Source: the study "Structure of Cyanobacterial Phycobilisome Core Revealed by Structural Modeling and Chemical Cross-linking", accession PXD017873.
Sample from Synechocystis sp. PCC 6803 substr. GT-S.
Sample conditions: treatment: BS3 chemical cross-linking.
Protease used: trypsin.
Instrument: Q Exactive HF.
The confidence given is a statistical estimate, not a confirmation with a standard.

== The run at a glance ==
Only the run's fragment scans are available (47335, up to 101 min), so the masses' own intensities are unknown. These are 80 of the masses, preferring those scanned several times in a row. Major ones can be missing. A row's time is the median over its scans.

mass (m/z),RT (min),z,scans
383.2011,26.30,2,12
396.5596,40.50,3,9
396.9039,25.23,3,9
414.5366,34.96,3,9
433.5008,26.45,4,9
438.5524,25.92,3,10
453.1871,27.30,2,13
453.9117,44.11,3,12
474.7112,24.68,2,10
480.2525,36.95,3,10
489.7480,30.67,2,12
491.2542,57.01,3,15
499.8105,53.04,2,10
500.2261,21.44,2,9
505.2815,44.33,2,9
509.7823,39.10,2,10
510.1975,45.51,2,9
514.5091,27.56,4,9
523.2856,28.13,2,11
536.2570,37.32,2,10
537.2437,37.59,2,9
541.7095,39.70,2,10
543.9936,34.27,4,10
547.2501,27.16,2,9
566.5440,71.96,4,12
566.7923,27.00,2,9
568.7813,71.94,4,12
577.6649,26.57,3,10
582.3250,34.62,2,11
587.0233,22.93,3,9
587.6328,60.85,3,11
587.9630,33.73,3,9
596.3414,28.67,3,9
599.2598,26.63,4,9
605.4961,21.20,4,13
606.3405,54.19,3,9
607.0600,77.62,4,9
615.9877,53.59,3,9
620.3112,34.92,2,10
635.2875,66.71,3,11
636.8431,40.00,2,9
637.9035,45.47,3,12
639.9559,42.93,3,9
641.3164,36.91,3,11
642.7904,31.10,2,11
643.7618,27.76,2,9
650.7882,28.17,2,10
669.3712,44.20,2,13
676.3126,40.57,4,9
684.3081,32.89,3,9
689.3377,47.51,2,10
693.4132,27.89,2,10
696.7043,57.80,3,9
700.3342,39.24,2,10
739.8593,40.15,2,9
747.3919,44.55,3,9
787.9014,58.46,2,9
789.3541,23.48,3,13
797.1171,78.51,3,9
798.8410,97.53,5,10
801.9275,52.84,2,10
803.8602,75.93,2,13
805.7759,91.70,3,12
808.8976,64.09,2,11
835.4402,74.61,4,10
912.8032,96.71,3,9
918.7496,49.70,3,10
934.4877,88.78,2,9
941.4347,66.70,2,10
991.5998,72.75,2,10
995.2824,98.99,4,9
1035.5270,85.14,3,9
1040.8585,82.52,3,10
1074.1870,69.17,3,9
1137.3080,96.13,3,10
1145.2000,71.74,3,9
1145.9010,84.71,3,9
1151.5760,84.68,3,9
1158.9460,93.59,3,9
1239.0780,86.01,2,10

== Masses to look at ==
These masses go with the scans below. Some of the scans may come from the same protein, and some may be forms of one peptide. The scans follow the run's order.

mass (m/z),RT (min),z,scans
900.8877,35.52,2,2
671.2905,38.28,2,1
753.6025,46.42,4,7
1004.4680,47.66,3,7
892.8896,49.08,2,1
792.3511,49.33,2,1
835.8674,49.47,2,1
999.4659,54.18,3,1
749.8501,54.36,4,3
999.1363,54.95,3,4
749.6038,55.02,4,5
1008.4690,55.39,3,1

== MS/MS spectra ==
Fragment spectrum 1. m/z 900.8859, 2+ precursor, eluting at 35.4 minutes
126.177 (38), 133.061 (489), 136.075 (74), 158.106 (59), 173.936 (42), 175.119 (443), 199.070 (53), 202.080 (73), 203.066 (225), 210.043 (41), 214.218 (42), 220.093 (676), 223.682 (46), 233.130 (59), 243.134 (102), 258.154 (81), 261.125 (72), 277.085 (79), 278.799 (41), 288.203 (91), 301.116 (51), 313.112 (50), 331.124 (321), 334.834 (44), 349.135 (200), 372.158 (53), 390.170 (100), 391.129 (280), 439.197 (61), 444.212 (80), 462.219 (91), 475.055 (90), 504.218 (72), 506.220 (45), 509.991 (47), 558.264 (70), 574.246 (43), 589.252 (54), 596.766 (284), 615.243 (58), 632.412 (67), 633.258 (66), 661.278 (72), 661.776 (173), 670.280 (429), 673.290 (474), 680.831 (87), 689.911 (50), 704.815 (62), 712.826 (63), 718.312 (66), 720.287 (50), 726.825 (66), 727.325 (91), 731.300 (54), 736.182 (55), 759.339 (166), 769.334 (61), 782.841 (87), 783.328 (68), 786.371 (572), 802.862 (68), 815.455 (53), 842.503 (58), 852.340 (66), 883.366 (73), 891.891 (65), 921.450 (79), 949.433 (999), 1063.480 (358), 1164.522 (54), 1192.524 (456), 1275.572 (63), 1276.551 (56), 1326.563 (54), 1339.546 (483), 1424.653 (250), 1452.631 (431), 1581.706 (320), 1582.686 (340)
Proposed peptides: {"TREGNDLYNEM[+15.9949]IESN": 0.99}
Source protein: ATP synthase subunit beta (atpD, P26527)
Explained peaks:
y1: 133.06
y2: 220.09
y3: 349.14
y4: 462.22
y7: 852.34
b2: 258.15
b5: 558.26
b6: 673.29
b7: 786.37
b8: 949.43
b9: 1063.48
b10: 1192.52
b10^2: 596.77
b11: 1339.55
b11^2: 670.28
b12: 1452.63
b12^2: 726.83
y2-H2O: 202.08
y2-NH3: 203.07
y3-H2O: 331.12
y4-H2O: 444.21
y6-H2O: 720.29
b11-H2O^2: 661.28
b11-NH3^2: 661.78
b12-NH3^2: 718.31
b13-NH3^2: 782.84
a10: 1164.52
a12: 1424.65
p-H2O^2: 891.89
M[+15.9949]I-CO internal: 233.13
IE internal: 243.13
M[+15.9949]I internal: 261.13
EM[+15.9949] internal: 277.09
EGN internal: 301.12
EM[+15.9949]I-H2O internal: 372.16
EM[+15.9949]I internal: 390.17
NEM[+15.9949] internal: 391.13
NDLY internal: 506.22
Y immonium: 136.08
b12^2 13C: 727.33

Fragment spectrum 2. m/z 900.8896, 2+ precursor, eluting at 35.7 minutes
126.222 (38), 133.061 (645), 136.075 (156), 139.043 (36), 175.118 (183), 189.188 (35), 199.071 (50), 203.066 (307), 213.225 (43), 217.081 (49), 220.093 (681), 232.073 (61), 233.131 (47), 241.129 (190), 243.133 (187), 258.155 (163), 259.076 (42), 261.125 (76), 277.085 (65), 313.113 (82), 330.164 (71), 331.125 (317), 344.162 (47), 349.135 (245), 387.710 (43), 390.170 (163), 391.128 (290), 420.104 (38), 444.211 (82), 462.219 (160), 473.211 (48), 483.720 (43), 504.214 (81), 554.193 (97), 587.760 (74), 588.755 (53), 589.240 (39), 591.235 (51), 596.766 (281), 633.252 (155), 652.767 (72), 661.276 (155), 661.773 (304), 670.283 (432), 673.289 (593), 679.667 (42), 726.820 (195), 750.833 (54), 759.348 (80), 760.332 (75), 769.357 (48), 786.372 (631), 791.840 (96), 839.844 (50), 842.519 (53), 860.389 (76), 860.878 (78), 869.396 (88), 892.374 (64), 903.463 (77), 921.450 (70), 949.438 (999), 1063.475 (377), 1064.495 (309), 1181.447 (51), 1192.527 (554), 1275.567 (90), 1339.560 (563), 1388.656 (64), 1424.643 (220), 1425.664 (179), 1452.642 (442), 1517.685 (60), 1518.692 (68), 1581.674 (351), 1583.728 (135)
Same precursor as scan 1 and at about the same time. Recurring here: scan 1's b11, b11^2, b12, b12^2, y1, y2, y3 and y4.
Proposed peptides: {"TREGNDLYNEM[+15.9949]IESN": 0.99}
Source protein: ATP synthase subunit beta (atpD, P26527)
Explained peaks:
y1: 133.06
y2: 220.09
y3: 349.14
y4: 462.22
b2: 258.16
b6: 673.29
b7: 786.37
b8: 949.44
b9: 1063.48
b10: 1192.53
b10^2: 596.77
b11: 1339.56
b11^2: 670.28
b12: 1452.64
b12^2: 726.82
b13: 1581.67
y2-NH3: 203.07
y3-H2O: 331.13
y4-H2O: 444.21
y9-CH4SO: 1064.50
b2-NH3: 241.13
b10-H2O^2: 587.76
b11-CH4SO: 1275.57
b11-H2O^2: 661.28
b11-NH3^2: 661.77
b13-CH4SO: 1517.69
a12: 1424.64
p-NH3^2: 892.37
ES-H2O internal: 199.07
ES internal: 217.08
M[+15.9949]I-CO internal: 233.13
IE internal: 243.13
EM[+15.9949]-H2O internal: 259.08
M[+15.9949]I internal: 261.13
EM[+15.9949] internal: 277.09
IES internal: 330.16
EM[+15.9949]I internal: 390.17
NEM[+15.9949] internal: 391.13
NEM[+15.9949]I internal: 504.21
YNEM[+15.9949] internal: 554.19
Y immonium: 136.08
b13-CH4SO 13C: 1518.69

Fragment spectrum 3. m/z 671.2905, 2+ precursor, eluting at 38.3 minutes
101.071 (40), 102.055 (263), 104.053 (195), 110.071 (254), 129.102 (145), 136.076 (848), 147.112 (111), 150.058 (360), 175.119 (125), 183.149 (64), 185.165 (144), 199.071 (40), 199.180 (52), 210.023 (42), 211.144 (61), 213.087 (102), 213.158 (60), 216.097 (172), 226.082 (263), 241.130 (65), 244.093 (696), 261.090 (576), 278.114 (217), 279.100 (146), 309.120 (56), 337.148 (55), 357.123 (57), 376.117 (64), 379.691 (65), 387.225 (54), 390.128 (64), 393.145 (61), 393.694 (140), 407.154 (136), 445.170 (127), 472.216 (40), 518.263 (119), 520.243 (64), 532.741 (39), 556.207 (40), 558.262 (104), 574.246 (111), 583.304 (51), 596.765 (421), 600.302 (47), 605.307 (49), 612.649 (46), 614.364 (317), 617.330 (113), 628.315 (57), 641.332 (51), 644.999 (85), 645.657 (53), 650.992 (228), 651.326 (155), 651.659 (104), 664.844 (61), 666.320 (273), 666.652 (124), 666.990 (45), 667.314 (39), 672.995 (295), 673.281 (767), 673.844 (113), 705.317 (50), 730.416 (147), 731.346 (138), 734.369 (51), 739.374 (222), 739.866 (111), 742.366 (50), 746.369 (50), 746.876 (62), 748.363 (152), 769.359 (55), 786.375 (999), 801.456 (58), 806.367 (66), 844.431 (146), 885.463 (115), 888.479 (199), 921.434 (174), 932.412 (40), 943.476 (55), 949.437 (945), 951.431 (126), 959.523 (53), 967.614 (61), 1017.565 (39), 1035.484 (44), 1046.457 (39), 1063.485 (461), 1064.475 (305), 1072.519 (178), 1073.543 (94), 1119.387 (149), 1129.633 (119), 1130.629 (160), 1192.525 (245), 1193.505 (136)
Relative to scan 1, this peptide measures about 459.19 Da lighter. Shared peaks include scan 1's b5, b7, b8, b9, b10 and b10^2. Shifted by that mass: scan 1's y7 to 393.15 (y3 here).
Proposed peptides: {"TREGNDLYNEM": 0.99}
Source protein: ATP synthase subunit beta (atpD, P26527)
Explained peaks:
y1: 150.06
y2: 279.10
y3: 393.15
y4: 556.21
b5: 558.26
b6^2: 337.15
b7: 786.38
b7^2: 393.69
b8: 949.44
b9: 1063.49
b10: 1192.53
b10^2: 596.77
y2-H2O: 261.09
y3-NH3: 376.12
b2-NH3: 241.13
b8-NH3: 932.41
b9-NH3: 1046.46
a9: 1035.48
NE-CO internal: 216.10
NE-H2O internal: 226.08
NE internal: 244.09
YN internal: 278.11
YNE internal: 407.15
LYNE internal: 520.24
E immonium: 102.06
M immonium: 104.05
Y immonium: 136.08

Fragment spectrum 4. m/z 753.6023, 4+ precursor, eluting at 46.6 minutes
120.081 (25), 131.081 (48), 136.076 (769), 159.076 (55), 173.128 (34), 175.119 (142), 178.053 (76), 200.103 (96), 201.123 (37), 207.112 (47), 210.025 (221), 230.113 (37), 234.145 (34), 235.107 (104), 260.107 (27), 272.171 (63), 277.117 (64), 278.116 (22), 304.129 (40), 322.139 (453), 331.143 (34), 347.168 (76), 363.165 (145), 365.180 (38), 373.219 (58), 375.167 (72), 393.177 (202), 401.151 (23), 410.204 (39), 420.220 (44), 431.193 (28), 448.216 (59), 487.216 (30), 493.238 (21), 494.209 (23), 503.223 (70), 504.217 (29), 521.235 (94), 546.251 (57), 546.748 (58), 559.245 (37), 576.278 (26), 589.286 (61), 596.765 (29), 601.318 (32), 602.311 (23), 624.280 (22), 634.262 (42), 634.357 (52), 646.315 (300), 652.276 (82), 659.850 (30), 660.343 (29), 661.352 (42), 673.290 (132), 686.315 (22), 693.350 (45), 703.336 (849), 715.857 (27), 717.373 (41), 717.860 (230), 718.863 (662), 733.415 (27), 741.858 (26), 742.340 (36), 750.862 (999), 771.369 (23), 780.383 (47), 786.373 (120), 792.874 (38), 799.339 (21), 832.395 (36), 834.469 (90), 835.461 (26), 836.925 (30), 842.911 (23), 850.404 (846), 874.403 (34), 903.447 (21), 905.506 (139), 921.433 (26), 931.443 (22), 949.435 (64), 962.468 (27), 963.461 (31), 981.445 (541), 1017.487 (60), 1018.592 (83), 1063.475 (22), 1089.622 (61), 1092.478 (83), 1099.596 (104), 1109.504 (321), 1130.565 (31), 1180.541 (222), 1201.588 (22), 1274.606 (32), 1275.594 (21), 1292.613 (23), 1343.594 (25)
Against scan 2, this peptide measures about 1210.62 Da heavier. The peaks in common include that scan's b6, b7, b8, b9 and b10^2.
Proposed peptides: {"TREGNDLYNEM[+15.9949]IESNVINADKPEESK": 0.90}
Source protein: ATP synthase subunit beta (atpD, P26527)
Explained peaks:
y2: 234.15
y5: 589.29
y6: 717.37
y7: 832.40
y8: 903.45
y9: 1017.49
y10: 1130.57
y13^2: 715.86
y14^2: 780.38
y15^2: 836.93
b6: 673.29
b7: 786.37
b8: 949.44
b9: 1063.48
b10^2: 596.77
y14-H2O^2: 771.37
y22-H2O^2: 1275.59
b8-H2O: 931.44
Y immonium: 136.08

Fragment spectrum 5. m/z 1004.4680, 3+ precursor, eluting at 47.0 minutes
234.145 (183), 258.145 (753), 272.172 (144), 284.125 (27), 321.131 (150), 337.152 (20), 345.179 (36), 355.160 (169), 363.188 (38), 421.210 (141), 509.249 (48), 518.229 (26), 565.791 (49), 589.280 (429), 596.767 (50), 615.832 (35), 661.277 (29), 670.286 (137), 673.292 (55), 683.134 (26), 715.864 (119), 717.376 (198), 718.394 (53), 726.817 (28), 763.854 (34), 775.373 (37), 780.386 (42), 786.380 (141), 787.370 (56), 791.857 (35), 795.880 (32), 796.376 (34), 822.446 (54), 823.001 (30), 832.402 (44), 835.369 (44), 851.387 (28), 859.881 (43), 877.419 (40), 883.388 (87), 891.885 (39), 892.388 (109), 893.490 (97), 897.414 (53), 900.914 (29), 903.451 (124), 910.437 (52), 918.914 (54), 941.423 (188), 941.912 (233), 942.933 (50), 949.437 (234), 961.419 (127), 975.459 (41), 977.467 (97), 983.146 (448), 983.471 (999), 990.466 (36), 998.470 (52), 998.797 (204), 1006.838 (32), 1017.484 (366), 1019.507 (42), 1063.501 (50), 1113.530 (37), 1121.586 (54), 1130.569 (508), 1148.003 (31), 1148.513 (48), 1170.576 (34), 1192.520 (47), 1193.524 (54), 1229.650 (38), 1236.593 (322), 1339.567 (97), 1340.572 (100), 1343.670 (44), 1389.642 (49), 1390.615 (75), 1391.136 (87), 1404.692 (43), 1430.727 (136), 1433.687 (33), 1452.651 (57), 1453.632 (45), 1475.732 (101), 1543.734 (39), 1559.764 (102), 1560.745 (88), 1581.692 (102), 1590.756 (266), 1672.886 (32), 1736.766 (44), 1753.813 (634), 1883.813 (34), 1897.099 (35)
Same neutral mass as scan 4, in a different charge state and at about the same time. Recurring here: that scan's y5, y6, y7, y8, y9, y10, y13^2 and y14^2.
Proposed peptides: {"TREGNDLYNEM[+15.9949]IESNVINADKPEESK": 0.99}
Source protein: ATP synthase subunit beta (atpD, P26527)
Explained peaks:
y2: 234.15
y3: 363.19
y5: 589.28
y6: 717.38
y7: 832.40
y8: 903.45
y9: 1017.48
y9^2: 509.25
y10: 1130.57
y10^2: 565.79
y11: 1229.65
y12: 1343.67
y13: 1430.73
y13^2: 715.86
y14: 1559.76
y14^2: 780.39
y16^2: 910.44
y19^2: 1113.53
b6: 673.29
b6^2: 337.15
b7: 786.38
b8: 949.44
b9: 1063.50
b10: 1192.52
b10^2: 596.77
b11: 1339.57
b11^2: 670.29
b12: 1452.65
b12^2: 726.82
b13: 1581.69
b15^2: 891.89
b16^2: 941.42
b20^2: 1148.00
b24^2: 1389.64
y3-H2O: 345.18
b11-H2O^2: 661.28
b15-NH3^2: 883.39
p-CH4SO^3: 983.15
p-H2O^3: 998.47
p-NH3^3: 998.80
p-CH4SO^3 13C: 983.47
b20^2 13C: 1148.51
b10 13C: 1193.52
b11 13C: 1340.57

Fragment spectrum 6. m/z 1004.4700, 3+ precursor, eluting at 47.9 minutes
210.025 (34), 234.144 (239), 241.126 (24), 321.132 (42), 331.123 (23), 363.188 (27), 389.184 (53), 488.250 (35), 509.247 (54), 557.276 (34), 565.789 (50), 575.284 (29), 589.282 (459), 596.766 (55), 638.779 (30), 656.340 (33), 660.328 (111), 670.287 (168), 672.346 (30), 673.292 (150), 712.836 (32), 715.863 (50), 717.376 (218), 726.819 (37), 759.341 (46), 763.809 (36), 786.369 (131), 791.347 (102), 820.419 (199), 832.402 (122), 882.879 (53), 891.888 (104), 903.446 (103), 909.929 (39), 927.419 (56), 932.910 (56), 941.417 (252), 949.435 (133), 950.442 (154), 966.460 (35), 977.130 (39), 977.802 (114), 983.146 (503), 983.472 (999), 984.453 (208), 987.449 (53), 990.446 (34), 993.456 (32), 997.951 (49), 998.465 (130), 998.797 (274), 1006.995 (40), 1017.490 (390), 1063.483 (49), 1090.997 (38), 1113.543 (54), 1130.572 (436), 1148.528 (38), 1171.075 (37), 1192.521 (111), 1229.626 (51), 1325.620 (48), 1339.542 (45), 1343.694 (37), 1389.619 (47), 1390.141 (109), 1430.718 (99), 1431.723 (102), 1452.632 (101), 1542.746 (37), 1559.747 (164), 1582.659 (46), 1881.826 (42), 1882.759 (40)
Same precursor as scan 5. Shared peaks include scan 5's y9^2, y10, y10^2, y11, y12, y13, y13^2 and y14.
Proposed peptides: {"TREGNDLYNEM[+15.9949]IESNVINADKPEESK": 0.99}
Source protein: ATP synthase subunit beta (atpD, P26527)
Explained peaks:
y2: 234.14
y3: 363.19
y5: 589.28
y6: 717.38
y7: 832.40
y8: 903.45
y9: 1017.49
y9^2: 509.25
y10: 1130.57
y10^2: 565.79
y11: 1229.63
y12: 1343.69
y12^2: 672.35
y13: 1430.72
y13^2: 715.86
y14: 1559.75
b6: 673.29
b7: 786.37
b8: 949.44
b9: 1063.48
b10: 1192.52
b10^2: 596.77
b11: 1339.54
b11^2: 670.29
b12: 1452.63
b12^2: 726.82
b13^2: 791.35
b15^2: 891.89
b16: 1881.83
b16^2: 941.42
b17^2: 997.95
b24^2: 1389.62
y10-NH3: 1113.54
y10-NH3^2: 557.28
y14-NH3: 1542.75
y17-NH3^2: 966.46
b2-NH3: 241.13
b15-H2O^2: 882.88
b16-NH3^2: 932.91
p-H2O^3: 998.47
p-NH3^3: 998.80
ESN internal: 331.12
b8 13C: 950.44
y13 13C: 1431.72

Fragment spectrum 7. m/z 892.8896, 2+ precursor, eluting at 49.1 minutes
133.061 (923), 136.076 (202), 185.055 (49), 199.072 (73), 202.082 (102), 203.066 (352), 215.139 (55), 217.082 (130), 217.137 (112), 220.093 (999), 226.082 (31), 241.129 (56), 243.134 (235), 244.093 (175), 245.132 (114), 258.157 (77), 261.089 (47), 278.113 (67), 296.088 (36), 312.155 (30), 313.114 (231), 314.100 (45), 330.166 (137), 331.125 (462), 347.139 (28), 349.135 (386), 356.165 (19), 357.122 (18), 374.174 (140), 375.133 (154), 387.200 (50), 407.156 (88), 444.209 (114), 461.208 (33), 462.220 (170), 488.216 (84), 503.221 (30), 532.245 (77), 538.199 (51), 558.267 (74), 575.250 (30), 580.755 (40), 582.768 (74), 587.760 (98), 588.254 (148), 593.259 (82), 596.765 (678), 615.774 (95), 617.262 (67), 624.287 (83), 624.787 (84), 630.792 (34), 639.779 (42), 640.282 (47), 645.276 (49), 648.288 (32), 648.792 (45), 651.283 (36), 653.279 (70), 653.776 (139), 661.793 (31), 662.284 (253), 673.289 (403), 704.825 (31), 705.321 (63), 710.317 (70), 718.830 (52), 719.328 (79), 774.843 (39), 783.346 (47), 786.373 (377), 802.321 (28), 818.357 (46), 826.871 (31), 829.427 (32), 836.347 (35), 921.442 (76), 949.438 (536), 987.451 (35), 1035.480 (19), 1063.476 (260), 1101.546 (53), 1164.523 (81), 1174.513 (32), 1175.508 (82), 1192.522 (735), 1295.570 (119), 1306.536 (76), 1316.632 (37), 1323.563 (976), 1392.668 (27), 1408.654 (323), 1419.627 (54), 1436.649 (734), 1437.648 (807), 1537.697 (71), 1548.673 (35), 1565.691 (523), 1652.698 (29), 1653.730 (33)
Against scan 1, the neutral mass is about 15.99 Da lighter. Recurring here: that scan's b8, b9, b10, b10^2, y1, y2, y3 and y4. Moved by the same mass, divided by the ion's charge: scan 1's b11 to 1323.56, b11^2 to 662.28, b12 to 1436.65, b12^2 to 718.83, y7 to 836.35.
Proposed peptides: {"TREGNDLYNEMIESN": 0.99}
Source protein: ATP synthase subunit beta (atpD, P26527)
Explained peaks:
y1: 133.06
y2: 220.09
y3: 349.14
y4: 462.22
y5: 593.26
y7: 836.35
b2: 258.16
b3: 387.20
b5: 558.27
b6: 673.29
b7: 786.37
b8: 949.44
b9: 1063.48
b9^2: 532.25
b10: 1192.52
b10^2: 596.77
b11: 1323.56
b11^2: 662.28
b12: 1436.65
b12^2: 718.83
b13: 1565.69
b13^2: 783.35
b14^2: 826.87
y2-H2O: 202.08
y2-NH3: 203.07
y3-H2O: 331.13
y4-H2O: 444.21
y5-H2O: 575.25
b2-NH3: 241.13
b10-H2O: 1174.51
b10-NH3: 1175.51
b10-H2O^2: 587.76
b10-NH3^2: 588.25
b11-NH3: 1306.54
b11-H2O^2: 653.28
b11-NH3^2: 653.78
b12-NH3: 1419.63
b12-NH3^2: 710.32
b13-NH3: 1548.67
b13-NH3^2: 774.84
b14-NH3^2: 818.36
a8: 921.44
a9: 1035.48
a10: 1164.52
a11: 1295.57
a12: 1408.65
a13: 1537.70
ES-H2O internal: 199.07
IE-CO internal: 215.14
ES internal: 217.08
MI-CO internal: 217.14
NE-H2O internal: 226.08
IE internal: 243.13
NE internal: 244.09
MI internal: 245.13
EM internal: 261.09
YN internal: 278.11
IES-H2O internal: 312.16
IES internal: 330.17
EMI-H2O internal: 356.17
NEM-H2O internal: 357.12
EMI internal: 374.17
NEM internal: 375.13
YNE internal: 407.16
MIES internal: 461.21
NEMI internal: 488.22
EMIE internal: 503.22
YNEM internal: 538.20
Y immonium: 136.08
b12^2 13C: 719.33
b12 13C: 1437.65

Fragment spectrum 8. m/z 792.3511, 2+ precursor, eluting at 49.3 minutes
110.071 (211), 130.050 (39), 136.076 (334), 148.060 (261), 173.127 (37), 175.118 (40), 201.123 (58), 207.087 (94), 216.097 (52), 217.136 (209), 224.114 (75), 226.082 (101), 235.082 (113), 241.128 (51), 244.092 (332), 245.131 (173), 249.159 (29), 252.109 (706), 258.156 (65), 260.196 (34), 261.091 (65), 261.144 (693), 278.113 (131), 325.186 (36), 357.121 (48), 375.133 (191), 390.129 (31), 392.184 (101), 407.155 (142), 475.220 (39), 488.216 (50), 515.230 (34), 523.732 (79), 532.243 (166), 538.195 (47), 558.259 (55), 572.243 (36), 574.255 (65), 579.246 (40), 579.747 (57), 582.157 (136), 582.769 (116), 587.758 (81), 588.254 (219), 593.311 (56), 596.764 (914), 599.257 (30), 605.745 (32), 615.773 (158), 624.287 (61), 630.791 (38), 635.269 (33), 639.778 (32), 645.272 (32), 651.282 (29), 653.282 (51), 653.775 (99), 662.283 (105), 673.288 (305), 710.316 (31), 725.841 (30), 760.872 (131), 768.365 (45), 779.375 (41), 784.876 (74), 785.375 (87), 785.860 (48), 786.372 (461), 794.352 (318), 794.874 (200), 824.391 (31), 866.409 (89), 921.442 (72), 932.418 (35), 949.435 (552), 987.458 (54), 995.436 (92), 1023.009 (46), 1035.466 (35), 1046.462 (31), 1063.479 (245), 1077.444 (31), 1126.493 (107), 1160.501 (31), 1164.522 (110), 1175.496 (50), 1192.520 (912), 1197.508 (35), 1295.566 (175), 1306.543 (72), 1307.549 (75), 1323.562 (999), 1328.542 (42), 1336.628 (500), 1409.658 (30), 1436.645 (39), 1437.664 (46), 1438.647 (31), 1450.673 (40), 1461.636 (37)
Compared with scan 7, the neutral mass is about 201.08 Da lighter. Recurring here: that scan's b8, b9, b9^2, b10, b10^2, b11, b11^2 and b12. Moved by the same mass: that scan's y3 to 148.06 (y1 here), y4 to 261.14 (y2 here), y5 to 392.18 (y3 here), y7 to 635.27 (y5 here).
Proposed peptides: {"TREGNDLYNEMIE": 0.99}
Source protein: ATP synthase subunit beta (atpD, P26527)
Explained peaks:
y1: 148.06
y2: 261.14
y3: 392.18
y5: 635.27
y10: 1197.51
b2: 258.16
b5: 558.26
b6: 673.29
b7: 786.37
b8: 949.44
b8^2: 475.22
b9: 1063.48
b9^2: 532.24
b10: 1192.52
b10^2: 596.76
b11: 1323.56
b11^2: 662.28
b12: 1436.65
y1-H2O: 130.05
b2-NH3: 241.13
b7-H2O: 768.37
b9-NH3^2: 523.73
b10-NH3: 1175.50
b10-H2O^2: 587.76
b10-NH3^2: 588.25
b11-NH3: 1306.54
b11-H2O^2: 653.28
b11-NH3^2: 653.78
b12-NH3^2: 710.32
a8: 921.44
a10: 1164.52
a11: 1295.57
NE-CO internal: 216.10
MI-CO internal: 217.14
NE-H2O internal: 226.08
NE internal: 244.09
MI internal: 245.13
EM internal: 261.09
YN internal: 278.11
NEM-H2O internal: 357.12
NEM internal: 375.13
YNE internal: 407.16
NEMI internal: 488.22
YNEM internal: 538.20
Y immonium: 136.08
b11-NH3 13C: 1307.55

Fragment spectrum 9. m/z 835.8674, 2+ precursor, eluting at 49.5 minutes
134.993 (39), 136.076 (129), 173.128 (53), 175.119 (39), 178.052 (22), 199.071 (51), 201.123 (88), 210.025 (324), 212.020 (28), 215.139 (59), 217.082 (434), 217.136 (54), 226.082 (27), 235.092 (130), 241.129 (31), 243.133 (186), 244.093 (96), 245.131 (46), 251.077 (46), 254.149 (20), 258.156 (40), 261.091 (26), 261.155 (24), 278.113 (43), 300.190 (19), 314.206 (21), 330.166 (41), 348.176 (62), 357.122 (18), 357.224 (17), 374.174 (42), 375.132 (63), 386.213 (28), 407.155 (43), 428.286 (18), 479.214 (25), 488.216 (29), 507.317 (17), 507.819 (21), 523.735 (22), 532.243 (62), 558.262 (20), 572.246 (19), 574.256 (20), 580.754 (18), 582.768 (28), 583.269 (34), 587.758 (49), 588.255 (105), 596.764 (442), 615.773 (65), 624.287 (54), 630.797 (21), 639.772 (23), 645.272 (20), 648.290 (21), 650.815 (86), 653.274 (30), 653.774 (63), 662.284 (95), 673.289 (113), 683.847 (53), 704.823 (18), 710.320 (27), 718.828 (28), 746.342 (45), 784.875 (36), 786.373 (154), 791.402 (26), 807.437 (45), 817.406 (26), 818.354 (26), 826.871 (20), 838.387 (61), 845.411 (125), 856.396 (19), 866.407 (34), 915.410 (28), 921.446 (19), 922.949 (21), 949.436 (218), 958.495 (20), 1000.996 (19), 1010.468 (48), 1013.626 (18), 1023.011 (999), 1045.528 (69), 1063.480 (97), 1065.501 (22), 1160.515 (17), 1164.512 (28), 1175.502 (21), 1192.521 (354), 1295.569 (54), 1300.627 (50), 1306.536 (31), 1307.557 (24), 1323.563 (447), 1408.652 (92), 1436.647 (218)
Against scan 8, the neutral mass is about 87.03 Da heavier. Recurring here: scan 8's b8, b9, b9^2, b10, b10^2, b11, b11^2 and b12. Moved by the same mass: scan 8's y1 to 235.09 (y2 here), y2 to 348.18 (y3 here), y3 to 479.21 (y4 here).
Proposed peptides: {"TREGNDLYNEMIES": 0.99}
Source protein: ATP synthase subunit beta (atpD, P26527)
Explained peaks:
y2: 235.09
y3: 348.18
y4: 479.21
b2: 258.16
b5: 558.26
b6: 673.29
b7: 786.37
b8: 949.44
b9: 1063.48
b9^2: 532.24
b10: 1192.52
b10^2: 596.76
b11: 1323.56
b11^2: 662.28
b12: 1436.65
b12^2: 718.83
y2-H2O: 217.08
y3-H2O: 330.17
b2-NH3: 241.13
b9-NH3^2: 523.74
b10-NH3: 1175.50
b10-H2O^2: 587.76
b10-NH3^2: 588.26
b11-NH3: 1306.54
b11-H2O^2: 653.27
b11-NH3^2: 653.77
b12-NH3^2: 710.32
a8: 921.45
a11: 1295.57
a12: 1408.65
p-H2O^2: 826.87
IE-CO internal: 215.14
MI-CO internal: 217.14
NE-H2O internal: 226.08
IE internal: 243.13
NE internal: 244.09
MI internal: 245.13
EM internal: 261.09
YN internal: 278.11
NEM-H2O internal: 357.12
EMI internal: 374.17
NEM internal: 375.13
YNE internal: 407.16
NEMI internal: 488.22
Y immonium: 136.08

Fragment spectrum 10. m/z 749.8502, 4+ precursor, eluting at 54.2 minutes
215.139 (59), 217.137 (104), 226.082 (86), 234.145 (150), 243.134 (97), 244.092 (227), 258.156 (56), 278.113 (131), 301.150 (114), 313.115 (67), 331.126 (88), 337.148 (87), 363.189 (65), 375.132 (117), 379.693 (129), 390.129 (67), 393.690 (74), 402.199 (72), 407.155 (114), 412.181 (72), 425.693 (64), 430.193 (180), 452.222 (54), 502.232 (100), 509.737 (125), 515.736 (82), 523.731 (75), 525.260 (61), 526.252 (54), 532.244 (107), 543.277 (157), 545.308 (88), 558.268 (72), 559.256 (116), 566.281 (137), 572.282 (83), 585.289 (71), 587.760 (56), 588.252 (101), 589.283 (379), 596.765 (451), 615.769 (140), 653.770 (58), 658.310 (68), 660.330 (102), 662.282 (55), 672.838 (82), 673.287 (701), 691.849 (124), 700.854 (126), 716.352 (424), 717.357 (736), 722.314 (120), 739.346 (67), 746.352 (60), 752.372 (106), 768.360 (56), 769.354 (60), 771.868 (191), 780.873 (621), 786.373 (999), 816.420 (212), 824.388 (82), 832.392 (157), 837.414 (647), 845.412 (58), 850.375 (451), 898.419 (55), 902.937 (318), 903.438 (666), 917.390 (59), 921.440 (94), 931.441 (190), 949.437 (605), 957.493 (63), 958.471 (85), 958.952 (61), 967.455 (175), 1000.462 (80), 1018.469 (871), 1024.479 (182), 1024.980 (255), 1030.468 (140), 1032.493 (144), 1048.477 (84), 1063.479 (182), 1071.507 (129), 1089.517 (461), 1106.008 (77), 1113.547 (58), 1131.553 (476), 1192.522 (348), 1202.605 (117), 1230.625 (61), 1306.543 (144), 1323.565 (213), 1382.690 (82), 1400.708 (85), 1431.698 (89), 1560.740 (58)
Relative to scan 4, the neutral mass is about 15.01 Da lighter. Recurring here: that scan's b6, b7, b8, b9, b10^2, y2, y5 and y8.
Proposed peptides: {"TREGNDLYNEMIESNVIN[+0.9840]ADKPEESK": 0.99}
Source protein: ATP synthase subunit beta (atpD, P26527)
Explained peaks:
y2: 234.15
y3: 363.19
y5: 589.28
y8: 903.44
y8^2: 452.22
y9: 1018.47
y9^2: 509.74
y10: 1131.55
y10^2: 566.28
y11: 1230.63
y12^2: 672.84
y13: 1431.70
y13^2: 716.35
y14: 1560.74
y14^2: 780.87
y15^2: 837.41
y16^2: 902.94
y17^2: 967.46
y18^2: 1024.48
y19^2: 1106.01
b2: 258.16
b5: 558.27
b6: 673.29
b6^2: 337.15
b7: 786.37
b7^2: 393.69
b8: 949.44
b9: 1063.48
b9^2: 532.24
b10: 1192.52
b10^2: 596.77
b11: 1323.57
b11^2: 662.28
y9-H2O: 1000.46
y10-H2O: 1113.55
y14-H2O^2: 771.87
y17-NH3^2: 958.95
b7-H2O: 768.36
b7-NH3: 769.35
b9-NH3^2: 523.73
b10-H2O^2: 587.76
b10-NH3^2: 588.25
b11-NH3: 1306.54
b11-NH3^2: 653.77
a8: 921.44
IE-CO internal: 215.14
NE-H2O internal: 226.08
IE internal: 243.13
NE internal: 244.09
YN internal: 278.11
SNV internal: 301.15
ESN-H2O internal: 313.12
ESN internal: 331.13
NEM internal: 375.13
YNE internal: 407.16
ESNV internal: 430.19
y18^2 13C: 1024.98

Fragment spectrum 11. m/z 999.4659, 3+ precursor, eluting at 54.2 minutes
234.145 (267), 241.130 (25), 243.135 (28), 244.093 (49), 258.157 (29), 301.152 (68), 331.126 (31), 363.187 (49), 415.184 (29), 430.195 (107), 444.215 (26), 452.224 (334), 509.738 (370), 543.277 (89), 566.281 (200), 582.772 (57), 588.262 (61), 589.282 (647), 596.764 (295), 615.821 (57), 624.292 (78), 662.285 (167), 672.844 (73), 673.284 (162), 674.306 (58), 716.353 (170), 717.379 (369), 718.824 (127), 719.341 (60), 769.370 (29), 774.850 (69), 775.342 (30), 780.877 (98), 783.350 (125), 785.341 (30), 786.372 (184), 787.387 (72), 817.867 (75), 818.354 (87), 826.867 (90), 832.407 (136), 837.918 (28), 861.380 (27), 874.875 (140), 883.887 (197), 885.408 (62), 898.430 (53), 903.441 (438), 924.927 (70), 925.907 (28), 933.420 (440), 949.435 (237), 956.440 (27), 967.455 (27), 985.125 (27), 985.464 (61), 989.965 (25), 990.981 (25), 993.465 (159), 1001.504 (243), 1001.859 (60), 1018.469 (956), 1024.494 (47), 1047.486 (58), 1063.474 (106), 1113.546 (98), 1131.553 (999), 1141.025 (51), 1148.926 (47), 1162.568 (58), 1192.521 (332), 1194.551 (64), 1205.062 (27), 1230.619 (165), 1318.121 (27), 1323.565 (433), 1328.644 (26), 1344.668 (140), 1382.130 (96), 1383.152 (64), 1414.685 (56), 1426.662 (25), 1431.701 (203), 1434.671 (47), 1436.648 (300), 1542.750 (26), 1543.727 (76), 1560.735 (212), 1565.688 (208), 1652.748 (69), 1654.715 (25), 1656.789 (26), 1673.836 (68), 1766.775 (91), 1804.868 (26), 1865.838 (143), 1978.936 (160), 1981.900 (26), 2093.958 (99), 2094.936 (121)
Same neutral mass as scan 10, at another charge and at about the same time. Shared peaks include that scan's y11, y12^2, y13, y13^2, y14, y14^2, y17^2 and y18^2.
Proposed peptides: {"TREGNDLYNEMIESNVIN[+0.9840]ADKPEESK": 0.99}
Source protein: ATP synthase subunit beta (atpD, P26527)
Explained peaks:
y2: 234.15
y3: 363.19
y5: 589.28
y6: 717.38
y7: 832.41
y8: 903.44
y8^2: 452.22
y9: 1018.47
y9^2: 509.74
y10: 1131.55
y10^2: 566.28
y11: 1230.62
y11^2: 615.82
y12: 1344.67
y12^2: 672.84
y13: 1431.70
y13^2: 716.35
y14: 1560.74
y14^2: 780.88
y15: 1673.84
y16: 1804.87
y17^2: 967.46
y18^2: 1024.49
y20^2: 1162.57
b2: 258.16
b4: 444.22
b6: 673.28
b7: 786.37
b8: 949.44
b9: 1063.47
b10: 1192.52
b10^2: 596.76
b11: 1323.57
b11^2: 662.29
b12: 1436.65
b12^2: 718.82
b13: 1565.69
b13^2: 783.35
b14: 1652.75
b14^2: 826.87
b15: 1766.78
b15^2: 883.89
b16: 1865.84
b16^2: 933.42
b17: 1978.94
b17^2: 989.97
b18: 2093.96
b18^2: 1047.49
b24^2: 1382.13
y10-H2O: 1113.55
y13-NH3: 1414.69
y14-H2O: 1542.75
y14-NH3: 1543.73
y15-NH3: 1656.79
b2-NH3: 241.13
b10-NH3^2: 588.26
b14-H2O^2: 817.87
b14-NH3^2: 818.35
b15-H2O^2: 874.88
p-H2O^3: 993.47
IE internal: 243.14
NE internal: 244.09
SNV internal: 301.15
ESN internal: 331.13
IN[+0.9840]AD internal: 415.18
ESNV internal: 430.20

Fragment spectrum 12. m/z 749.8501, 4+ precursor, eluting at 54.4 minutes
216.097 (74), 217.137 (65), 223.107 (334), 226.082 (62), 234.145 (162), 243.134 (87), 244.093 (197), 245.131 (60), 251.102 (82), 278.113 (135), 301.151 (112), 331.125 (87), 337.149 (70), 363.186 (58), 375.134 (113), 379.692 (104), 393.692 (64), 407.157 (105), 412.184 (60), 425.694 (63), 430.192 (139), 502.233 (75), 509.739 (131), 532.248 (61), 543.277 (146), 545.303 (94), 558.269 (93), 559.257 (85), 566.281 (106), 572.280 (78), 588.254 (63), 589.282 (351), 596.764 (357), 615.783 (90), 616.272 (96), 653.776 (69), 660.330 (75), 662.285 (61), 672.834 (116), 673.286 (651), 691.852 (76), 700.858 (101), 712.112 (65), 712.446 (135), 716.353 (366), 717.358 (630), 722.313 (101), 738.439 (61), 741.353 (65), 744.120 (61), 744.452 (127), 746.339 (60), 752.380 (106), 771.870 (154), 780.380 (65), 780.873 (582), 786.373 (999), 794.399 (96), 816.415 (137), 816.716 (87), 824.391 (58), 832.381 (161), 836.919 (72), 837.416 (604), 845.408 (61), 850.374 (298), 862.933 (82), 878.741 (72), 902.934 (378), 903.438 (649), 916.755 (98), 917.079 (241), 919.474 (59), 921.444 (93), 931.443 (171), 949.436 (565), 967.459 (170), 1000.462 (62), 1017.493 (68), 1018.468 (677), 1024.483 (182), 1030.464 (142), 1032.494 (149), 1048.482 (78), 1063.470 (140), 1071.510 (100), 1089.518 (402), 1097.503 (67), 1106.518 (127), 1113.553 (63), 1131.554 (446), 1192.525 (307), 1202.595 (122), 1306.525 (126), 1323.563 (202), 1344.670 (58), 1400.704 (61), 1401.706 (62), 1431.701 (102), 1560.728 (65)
The same precursor as scan 10 and at about the same time. The peaks in common include that scan's y13, y13^2, y14, y14^2, y15^2, y16^2, y17^2 and y18^2.
Proposed peptides: {"TREGNDLYNEMIESNVIN[+0.9840]ADKPEESK": 0.99}
Source protein: ATP synthase subunit beta (atpD, P26527)
Explained peaks:
y2: 234.15
y3: 363.19
y5: 589.28
y8: 903.44
y9: 1018.47
y9^2: 509.74
y10: 1131.55
y10^2: 566.28
y12: 1344.67
y12^2: 672.83
y13: 1431.70
y13^2: 716.35
y14: 1560.73
y14^2: 780.87
y15^2: 837.42
y16^2: 902.93
y17^2: 967.46
y18^2: 1024.48
b5: 558.27
b6: 673.29
b6^2: 337.15
b7: 786.37
b7^2: 393.69
b8: 949.44
b9: 1063.47
b9^2: 532.25
b10: 1192.53
b10^2: 596.76
b11: 1323.56
b11^2: 662.29
b23^3: 878.74
y9-H2O: 1000.46
y10-H2O: 1113.55
y14-H2O^2: 771.87
y19-NH3^2: 1097.50
b10-NH3^2: 588.25
b11-NH3: 1306.53
b11-NH3^2: 653.78
a8: 921.44
NE-CO internal: 216.10
MI-CO internal: 217.14
NE-H2O internal: 226.08
IE internal: 243.13
NE internal: 244.09
MI internal: 245.13
YN internal: 278.11
SNV internal: 301.15
ESN internal: 331.13
NEM internal: 375.13
YNE internal: 407.16
ESNV internal: 430.19

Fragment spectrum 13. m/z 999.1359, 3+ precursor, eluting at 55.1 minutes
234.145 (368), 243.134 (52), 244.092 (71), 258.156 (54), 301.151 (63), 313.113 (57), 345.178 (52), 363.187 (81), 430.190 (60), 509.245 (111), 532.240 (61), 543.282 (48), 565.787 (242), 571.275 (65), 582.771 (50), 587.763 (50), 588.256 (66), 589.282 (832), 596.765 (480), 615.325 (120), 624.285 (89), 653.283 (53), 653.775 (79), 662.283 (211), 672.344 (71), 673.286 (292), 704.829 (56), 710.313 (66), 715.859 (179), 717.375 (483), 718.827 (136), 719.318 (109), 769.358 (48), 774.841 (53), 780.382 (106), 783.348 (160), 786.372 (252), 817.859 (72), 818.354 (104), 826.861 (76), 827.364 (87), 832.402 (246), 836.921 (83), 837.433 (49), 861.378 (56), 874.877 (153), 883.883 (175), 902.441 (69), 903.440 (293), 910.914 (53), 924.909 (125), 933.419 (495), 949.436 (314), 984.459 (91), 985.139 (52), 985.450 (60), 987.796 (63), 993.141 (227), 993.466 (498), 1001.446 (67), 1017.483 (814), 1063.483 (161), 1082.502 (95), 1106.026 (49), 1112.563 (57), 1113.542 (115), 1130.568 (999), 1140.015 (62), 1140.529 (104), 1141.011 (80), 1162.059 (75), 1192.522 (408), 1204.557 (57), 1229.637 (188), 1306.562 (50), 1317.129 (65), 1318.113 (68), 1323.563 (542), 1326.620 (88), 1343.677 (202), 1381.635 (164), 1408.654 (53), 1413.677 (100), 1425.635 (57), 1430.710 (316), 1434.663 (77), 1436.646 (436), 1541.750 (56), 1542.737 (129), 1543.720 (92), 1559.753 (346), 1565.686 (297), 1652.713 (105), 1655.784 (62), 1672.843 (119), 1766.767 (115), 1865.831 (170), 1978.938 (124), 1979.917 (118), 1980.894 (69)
Against scan 12, this peptide measures about 0.99 Da lighter. The peaks in common include that scan's b10, b10^2, b11, b11^2, y2, y3, y5 and y8. Moved by the same mass, divided by the ion's charge: scan 12's y9 to 1017.48, y9^2 to 509.25, y10 to 1130.57, y10^2 to 565.79, y12 to 1343.68.
Proposed peptides: {"TREGNDLYNEMIESNVINADKPEESK": 0.99}
Source protein: ATP synthase subunit beta (atpD, P26527)
Explained peaks:
y2: 234.15
y3: 363.19
y5: 589.28
y6: 717.38
y7: 832.40
y8: 903.44
y9: 1017.48
y9^2: 509.25
y10: 1130.57
y10^2: 565.79
y11: 1229.64
y11^2: 615.33
y12: 1343.68
y12^2: 672.34
y13: 1430.71
y13^2: 715.86
y14: 1559.75
y14^2: 780.38
y15: 1672.84
y15^2: 836.92
y16^2: 902.44
y20^2: 1162.06
b2: 258.16
b6: 673.29
b7: 786.37
b8: 949.44
b9: 1063.48
b9^2: 532.24
b10: 1192.52
b10^2: 596.77
b11: 1323.56
b11^2: 662.28
b12: 1436.65
b12^2: 718.83
b13: 1565.69
b13^2: 783.35
b14: 1652.71
b14^2: 826.86
b15: 1766.77
b15^2: 883.88
b16: 1865.83
b16^2: 933.42
b19^2: 1082.50
b20^2: 1140.02
b24^2: 1381.64
y3-H2O: 345.18
y5-H2O: 571.28
y10-H2O: 1112.56
y10-NH3: 1113.54
y13-NH3: 1413.68
y14-H2O: 1541.75
y14-NH3: 1542.74
b10-H2O^2: 587.76
b10-NH3^2: 588.26
b11-H2O^2: 653.28
b11-NH3^2: 653.78
b12-NH3^2: 710.31
b13-NH3^2: 774.84
b14-H2O^2: 817.86
b14-NH3^2: 818.35
b15-H2O^2: 874.88
b16-NH3^2: 924.91
a12: 1408.65
p-NH3^3: 993.47
IE internal: 243.13
NE internal: 244.09
SNV internal: 301.15
ESNV internal: 430.19
b14^2 13C: 827.36

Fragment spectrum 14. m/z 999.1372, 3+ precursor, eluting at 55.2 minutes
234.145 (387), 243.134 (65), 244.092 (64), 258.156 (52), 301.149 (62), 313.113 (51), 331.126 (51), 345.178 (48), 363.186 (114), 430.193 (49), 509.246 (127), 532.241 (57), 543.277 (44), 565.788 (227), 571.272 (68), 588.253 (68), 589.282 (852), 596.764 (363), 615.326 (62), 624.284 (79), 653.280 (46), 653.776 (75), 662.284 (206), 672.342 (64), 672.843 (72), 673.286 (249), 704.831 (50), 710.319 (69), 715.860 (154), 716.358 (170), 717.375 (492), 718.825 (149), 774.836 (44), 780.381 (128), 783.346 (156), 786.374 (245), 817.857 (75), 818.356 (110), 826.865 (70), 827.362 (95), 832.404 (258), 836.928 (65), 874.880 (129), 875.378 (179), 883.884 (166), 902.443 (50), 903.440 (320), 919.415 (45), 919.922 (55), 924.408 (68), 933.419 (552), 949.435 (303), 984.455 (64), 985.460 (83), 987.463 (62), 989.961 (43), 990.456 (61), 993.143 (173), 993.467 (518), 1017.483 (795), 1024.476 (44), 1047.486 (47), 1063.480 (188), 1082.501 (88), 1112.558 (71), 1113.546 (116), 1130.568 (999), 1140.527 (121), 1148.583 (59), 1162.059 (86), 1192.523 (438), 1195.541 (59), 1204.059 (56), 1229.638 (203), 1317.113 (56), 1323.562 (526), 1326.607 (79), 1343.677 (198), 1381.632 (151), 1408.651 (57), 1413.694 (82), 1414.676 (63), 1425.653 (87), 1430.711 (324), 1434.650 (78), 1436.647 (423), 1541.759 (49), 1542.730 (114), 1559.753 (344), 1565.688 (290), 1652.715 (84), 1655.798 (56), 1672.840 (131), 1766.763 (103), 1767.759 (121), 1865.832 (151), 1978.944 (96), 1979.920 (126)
The same precursor as scan 13 and at about the same time. The peaks in common include scan 13's y13, y13^2, y14, y14^2, y15, y15^2, y16^2 and y20^2.
Proposed peptides: {"TREGNDLYNEMIESNVINADKPEESK": 0.99}
Source protein: ATP synthase subunit beta (atpD, P26527)
Explained peaks:
y2: 234.15
y3: 363.19
y5: 589.28
y6: 717.38
y7: 832.40
y8: 903.44
y9: 1017.48
y9^2: 509.25
y10: 1130.57
y10^2: 565.79
y11: 1229.64
y11^2: 615.33
y12: 1343.68
y12^2: 672.34
y13: 1430.71
y13^2: 715.86
y14: 1559.75
y14^2: 780.38
y15: 1672.84
y15^2: 836.93
y16^2: 902.44
y20^2: 1162.06
b2: 258.16
b6: 673.29
b7: 786.37
b8: 949.44
b9: 1063.48
b9^2: 532.24
b10: 1192.52
b10^2: 596.76
b11: 1323.56
b11^2: 662.28
b12: 1436.65
b12^2: 718.83
b13: 1565.69
b13^2: 783.35
b14: 1652.72
b14^2: 826.87
b15: 1766.76
b15^2: 883.88
b16: 1865.83
b16^2: 933.42
b17^2: 989.96
b19^2: 1082.50
b21^2: 1204.06
b23^2: 1317.11
b24^2: 1381.63
y3-H2O: 345.18
y5-H2O: 571.27
y10-H2O: 1112.56
y10-NH3: 1113.55
y13-NH3: 1413.69
y14-NH3: 1542.73
y15-NH3: 1655.80
b10-NH3^2: 588.25
b11-H2O^2: 653.28
b11-NH3^2: 653.78
b12-NH3^2: 710.32
b13-NH3^2: 774.84
b14-H2O^2: 817.86
b14-NH3^2: 818.36
b15-H2O^2: 874.88
b15-NH3^2: 875.38
b16-H2O^2: 924.41
b21-NH3^2: 1195.54
a12: 1408.65
p-NH3^3: 993.47
IE internal: 243.13
NE internal: 244.09
SNV internal: 301.15
ESN-H2O internal: 313.11
ESN internal: 331.13
ESNV internal: 430.19
y12^2 13C: 672.84
y13^2 13C: 716.36
b14^2 13C: 827.36
b17^2 13C: 990.46
b15 13C: 1767.76

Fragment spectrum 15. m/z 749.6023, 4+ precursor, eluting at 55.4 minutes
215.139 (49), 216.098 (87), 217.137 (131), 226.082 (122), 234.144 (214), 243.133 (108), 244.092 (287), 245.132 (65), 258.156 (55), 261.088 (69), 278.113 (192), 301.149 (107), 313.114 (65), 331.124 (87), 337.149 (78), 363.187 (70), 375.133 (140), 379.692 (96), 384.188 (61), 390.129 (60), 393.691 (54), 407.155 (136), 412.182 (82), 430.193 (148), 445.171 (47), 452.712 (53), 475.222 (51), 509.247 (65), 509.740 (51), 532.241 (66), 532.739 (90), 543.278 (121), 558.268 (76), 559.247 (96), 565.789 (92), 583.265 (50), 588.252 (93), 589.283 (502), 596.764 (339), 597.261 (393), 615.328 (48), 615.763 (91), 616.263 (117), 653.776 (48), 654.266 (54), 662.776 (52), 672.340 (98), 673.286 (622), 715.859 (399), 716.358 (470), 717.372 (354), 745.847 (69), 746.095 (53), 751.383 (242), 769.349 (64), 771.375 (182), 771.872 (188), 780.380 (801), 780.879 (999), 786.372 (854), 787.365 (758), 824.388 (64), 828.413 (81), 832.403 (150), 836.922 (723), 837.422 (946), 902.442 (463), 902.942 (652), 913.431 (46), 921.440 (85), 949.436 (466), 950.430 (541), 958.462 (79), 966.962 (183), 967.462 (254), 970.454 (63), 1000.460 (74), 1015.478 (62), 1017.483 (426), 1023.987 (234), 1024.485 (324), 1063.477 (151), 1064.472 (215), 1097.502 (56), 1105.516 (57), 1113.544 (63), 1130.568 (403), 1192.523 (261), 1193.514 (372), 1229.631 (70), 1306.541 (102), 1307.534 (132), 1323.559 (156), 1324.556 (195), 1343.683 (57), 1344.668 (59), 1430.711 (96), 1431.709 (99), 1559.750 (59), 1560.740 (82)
Same neutral mass as scan 13, at another charge and at about the same time. Shared peaks include scan 13's y12, y12^2, y13, y13^2, y14, y14^2, y15^2 and y16^2.
Proposed peptides: {"TREGNDLYNEMIESNVINADKPEESK": 0.99}
Source protein: ATP synthase subunit beta (atpD, P26527)
Explained peaks:
y2: 234.14
y3: 363.19
y5: 589.28
y6: 717.37
y7: 832.40
y9: 1017.48
y9^2: 509.25
y10: 1130.57
y10^2: 565.79
y11: 1229.63
y11^2: 615.33
y12: 1343.68
y12^2: 672.34
y13: 1430.71
y13^2: 715.86
y14: 1559.75
y14^2: 780.38
y15^2: 836.92
y16^2: 902.44
y17^2: 966.96
y18^2: 1023.99
y19^2: 1105.52
b2: 258.16
b5: 558.27
b6: 673.29
b6^2: 337.15
b7: 786.37
b7^2: 393.69
b8: 949.44
b8^2: 475.22
b9: 1063.48
b9^2: 532.24
b10: 1192.52
b10^2: 596.76
b11: 1323.56
b25^3: 950.43
y9-NH3: 1000.46
y10-NH3: 1113.54
y14-H2O^2: 771.38
y14-NH3^2: 771.87
y15-NH3^2: 828.41
y18-NH3^2: 1015.48
b7-NH3: 769.35
b10-NH3^2: 588.25
b11-NH3: 1306.54
b11-NH3^2: 653.78
a8: 921.44
IE-CO internal: 215.14
NE-CO internal: 216.10
MI-CO internal: 217.14
NE-H2O internal: 226.08
IE internal: 243.13
NE internal: 244.09
MI internal: 245.13
EM internal: 261.09
YN internal: 278.11
SNV internal: 301.15
ESN-H2O internal: 313.11
ESN internal: 331.12
NEM internal: 375.13
YNE internal: 407.16
ESNV internal: 430.19
b10^2 13C: 597.26
y13^2 13C: 716.36
y14^2 13C: 780.88
y15^2 13C: 837.42
y16^2 13C: 902.94
y17^2 13C: 967.46
y18^2 13C: 1024.49
b11-NH3 13C: 1307.53
b11 13C: 1324.56
y13 13C: 1431.71
y14 13C: 1560.74

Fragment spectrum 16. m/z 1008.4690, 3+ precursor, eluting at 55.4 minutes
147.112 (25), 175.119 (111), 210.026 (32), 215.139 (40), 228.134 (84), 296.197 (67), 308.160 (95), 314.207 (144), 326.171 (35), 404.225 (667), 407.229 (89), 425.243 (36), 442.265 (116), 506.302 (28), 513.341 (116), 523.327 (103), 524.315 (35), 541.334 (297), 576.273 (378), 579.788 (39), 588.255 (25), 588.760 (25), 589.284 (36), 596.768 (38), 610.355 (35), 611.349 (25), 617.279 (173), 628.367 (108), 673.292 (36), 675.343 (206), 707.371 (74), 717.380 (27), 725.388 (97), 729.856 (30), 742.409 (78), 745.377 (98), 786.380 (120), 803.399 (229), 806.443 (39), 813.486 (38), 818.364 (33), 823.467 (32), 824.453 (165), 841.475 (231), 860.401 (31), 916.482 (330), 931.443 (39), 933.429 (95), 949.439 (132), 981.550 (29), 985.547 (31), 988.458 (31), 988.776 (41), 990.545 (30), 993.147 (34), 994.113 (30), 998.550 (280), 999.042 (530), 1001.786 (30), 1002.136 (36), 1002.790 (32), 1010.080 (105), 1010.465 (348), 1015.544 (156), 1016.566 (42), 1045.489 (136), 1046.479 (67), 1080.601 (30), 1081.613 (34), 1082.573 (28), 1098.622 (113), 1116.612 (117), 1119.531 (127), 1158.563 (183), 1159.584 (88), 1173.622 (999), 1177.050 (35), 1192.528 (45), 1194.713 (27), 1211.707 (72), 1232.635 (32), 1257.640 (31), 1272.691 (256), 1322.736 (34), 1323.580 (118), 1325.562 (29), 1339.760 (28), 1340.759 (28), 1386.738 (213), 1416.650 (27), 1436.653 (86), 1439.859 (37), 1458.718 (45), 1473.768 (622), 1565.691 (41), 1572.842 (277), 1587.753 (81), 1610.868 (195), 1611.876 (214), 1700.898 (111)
Compared with scan 14, the neutral mass is about 28.00 Da heavier. Recurring here: that scan's b7, b8, b10, b10^2, b11, b12, b13 and b16^2. Moved by the same mass: scan 14's y5 to 617.28, y6 to 745.38, y7 to 860.40, y8 to 931.44, y9 to 1045.49.
Proposed peptides: {"TREGNDLYNEMIESNVINADKPEES[+27.9949]K": 0.85}
Source protein: ATP synthase subunit beta (atpD, P26527)
Explained peaks:
y1: 147.11
y5: 617.28
y6: 745.38
y7: 860.40
y8: 931.44
y9: 1045.49
y10: 1158.56
y10^2: 579.79
y11: 1257.64
y13: 1458.72
y13^2: 729.86
y14: 1587.75
y19^2: 1119.53
b6: 673.29
b7: 786.38
b8: 949.44
b10: 1192.53
b10^2: 596.77
b11: 1323.58
b12: 1436.65
b13: 1565.69
b16^2: 933.43
b10-NH3^2: 588.26
b14-NH3^2: 818.36
p-NH3^3: 1002.79
b10-NH3^2 13C: 588.76

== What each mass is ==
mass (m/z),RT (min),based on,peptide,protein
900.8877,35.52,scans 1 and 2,TREGNDLYNEM[+15.9949]IESN,atpD
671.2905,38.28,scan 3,TREGNDLYNEM,atpD
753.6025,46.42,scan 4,TREGNDLYNEM[+15.9949]IESNVINADKPEESK,atpD
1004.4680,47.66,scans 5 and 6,TREGNDLYNEM[+15.9949]IESNVINADKPEESK,atpD
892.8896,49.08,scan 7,TREGNDLYNEMIESN,atpD
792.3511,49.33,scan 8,TREGNDLYNEMIE,atpD
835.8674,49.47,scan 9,TREGNDLYNEMIES,atpD
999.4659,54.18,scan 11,TREGNDLYNEMIESNVIN[+0.9840]ADKPEESK,atpD
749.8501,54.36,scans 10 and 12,TREGNDLYNEMIESNVIN[+0.9840]ADKPEESK,atpD
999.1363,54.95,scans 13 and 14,TREGNDLYNEMIESNVINADKPEESK,atpD
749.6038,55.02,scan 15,TREGNDLYNEMIESNVINADKPEESK,atpD
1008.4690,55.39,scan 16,TREGNDLYNEMIESNVINADKPEES[+27.9949]K,atpD

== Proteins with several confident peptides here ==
- Scans 1, 2, 3, 4, 5, 6, 7, 8, 9, 10, 11, 12, 13, 14, 15 and 16: 5 peptides of ATP synthase subunit beta (atpD, P26527). These scans cover residues 196-221 of its 483 residues.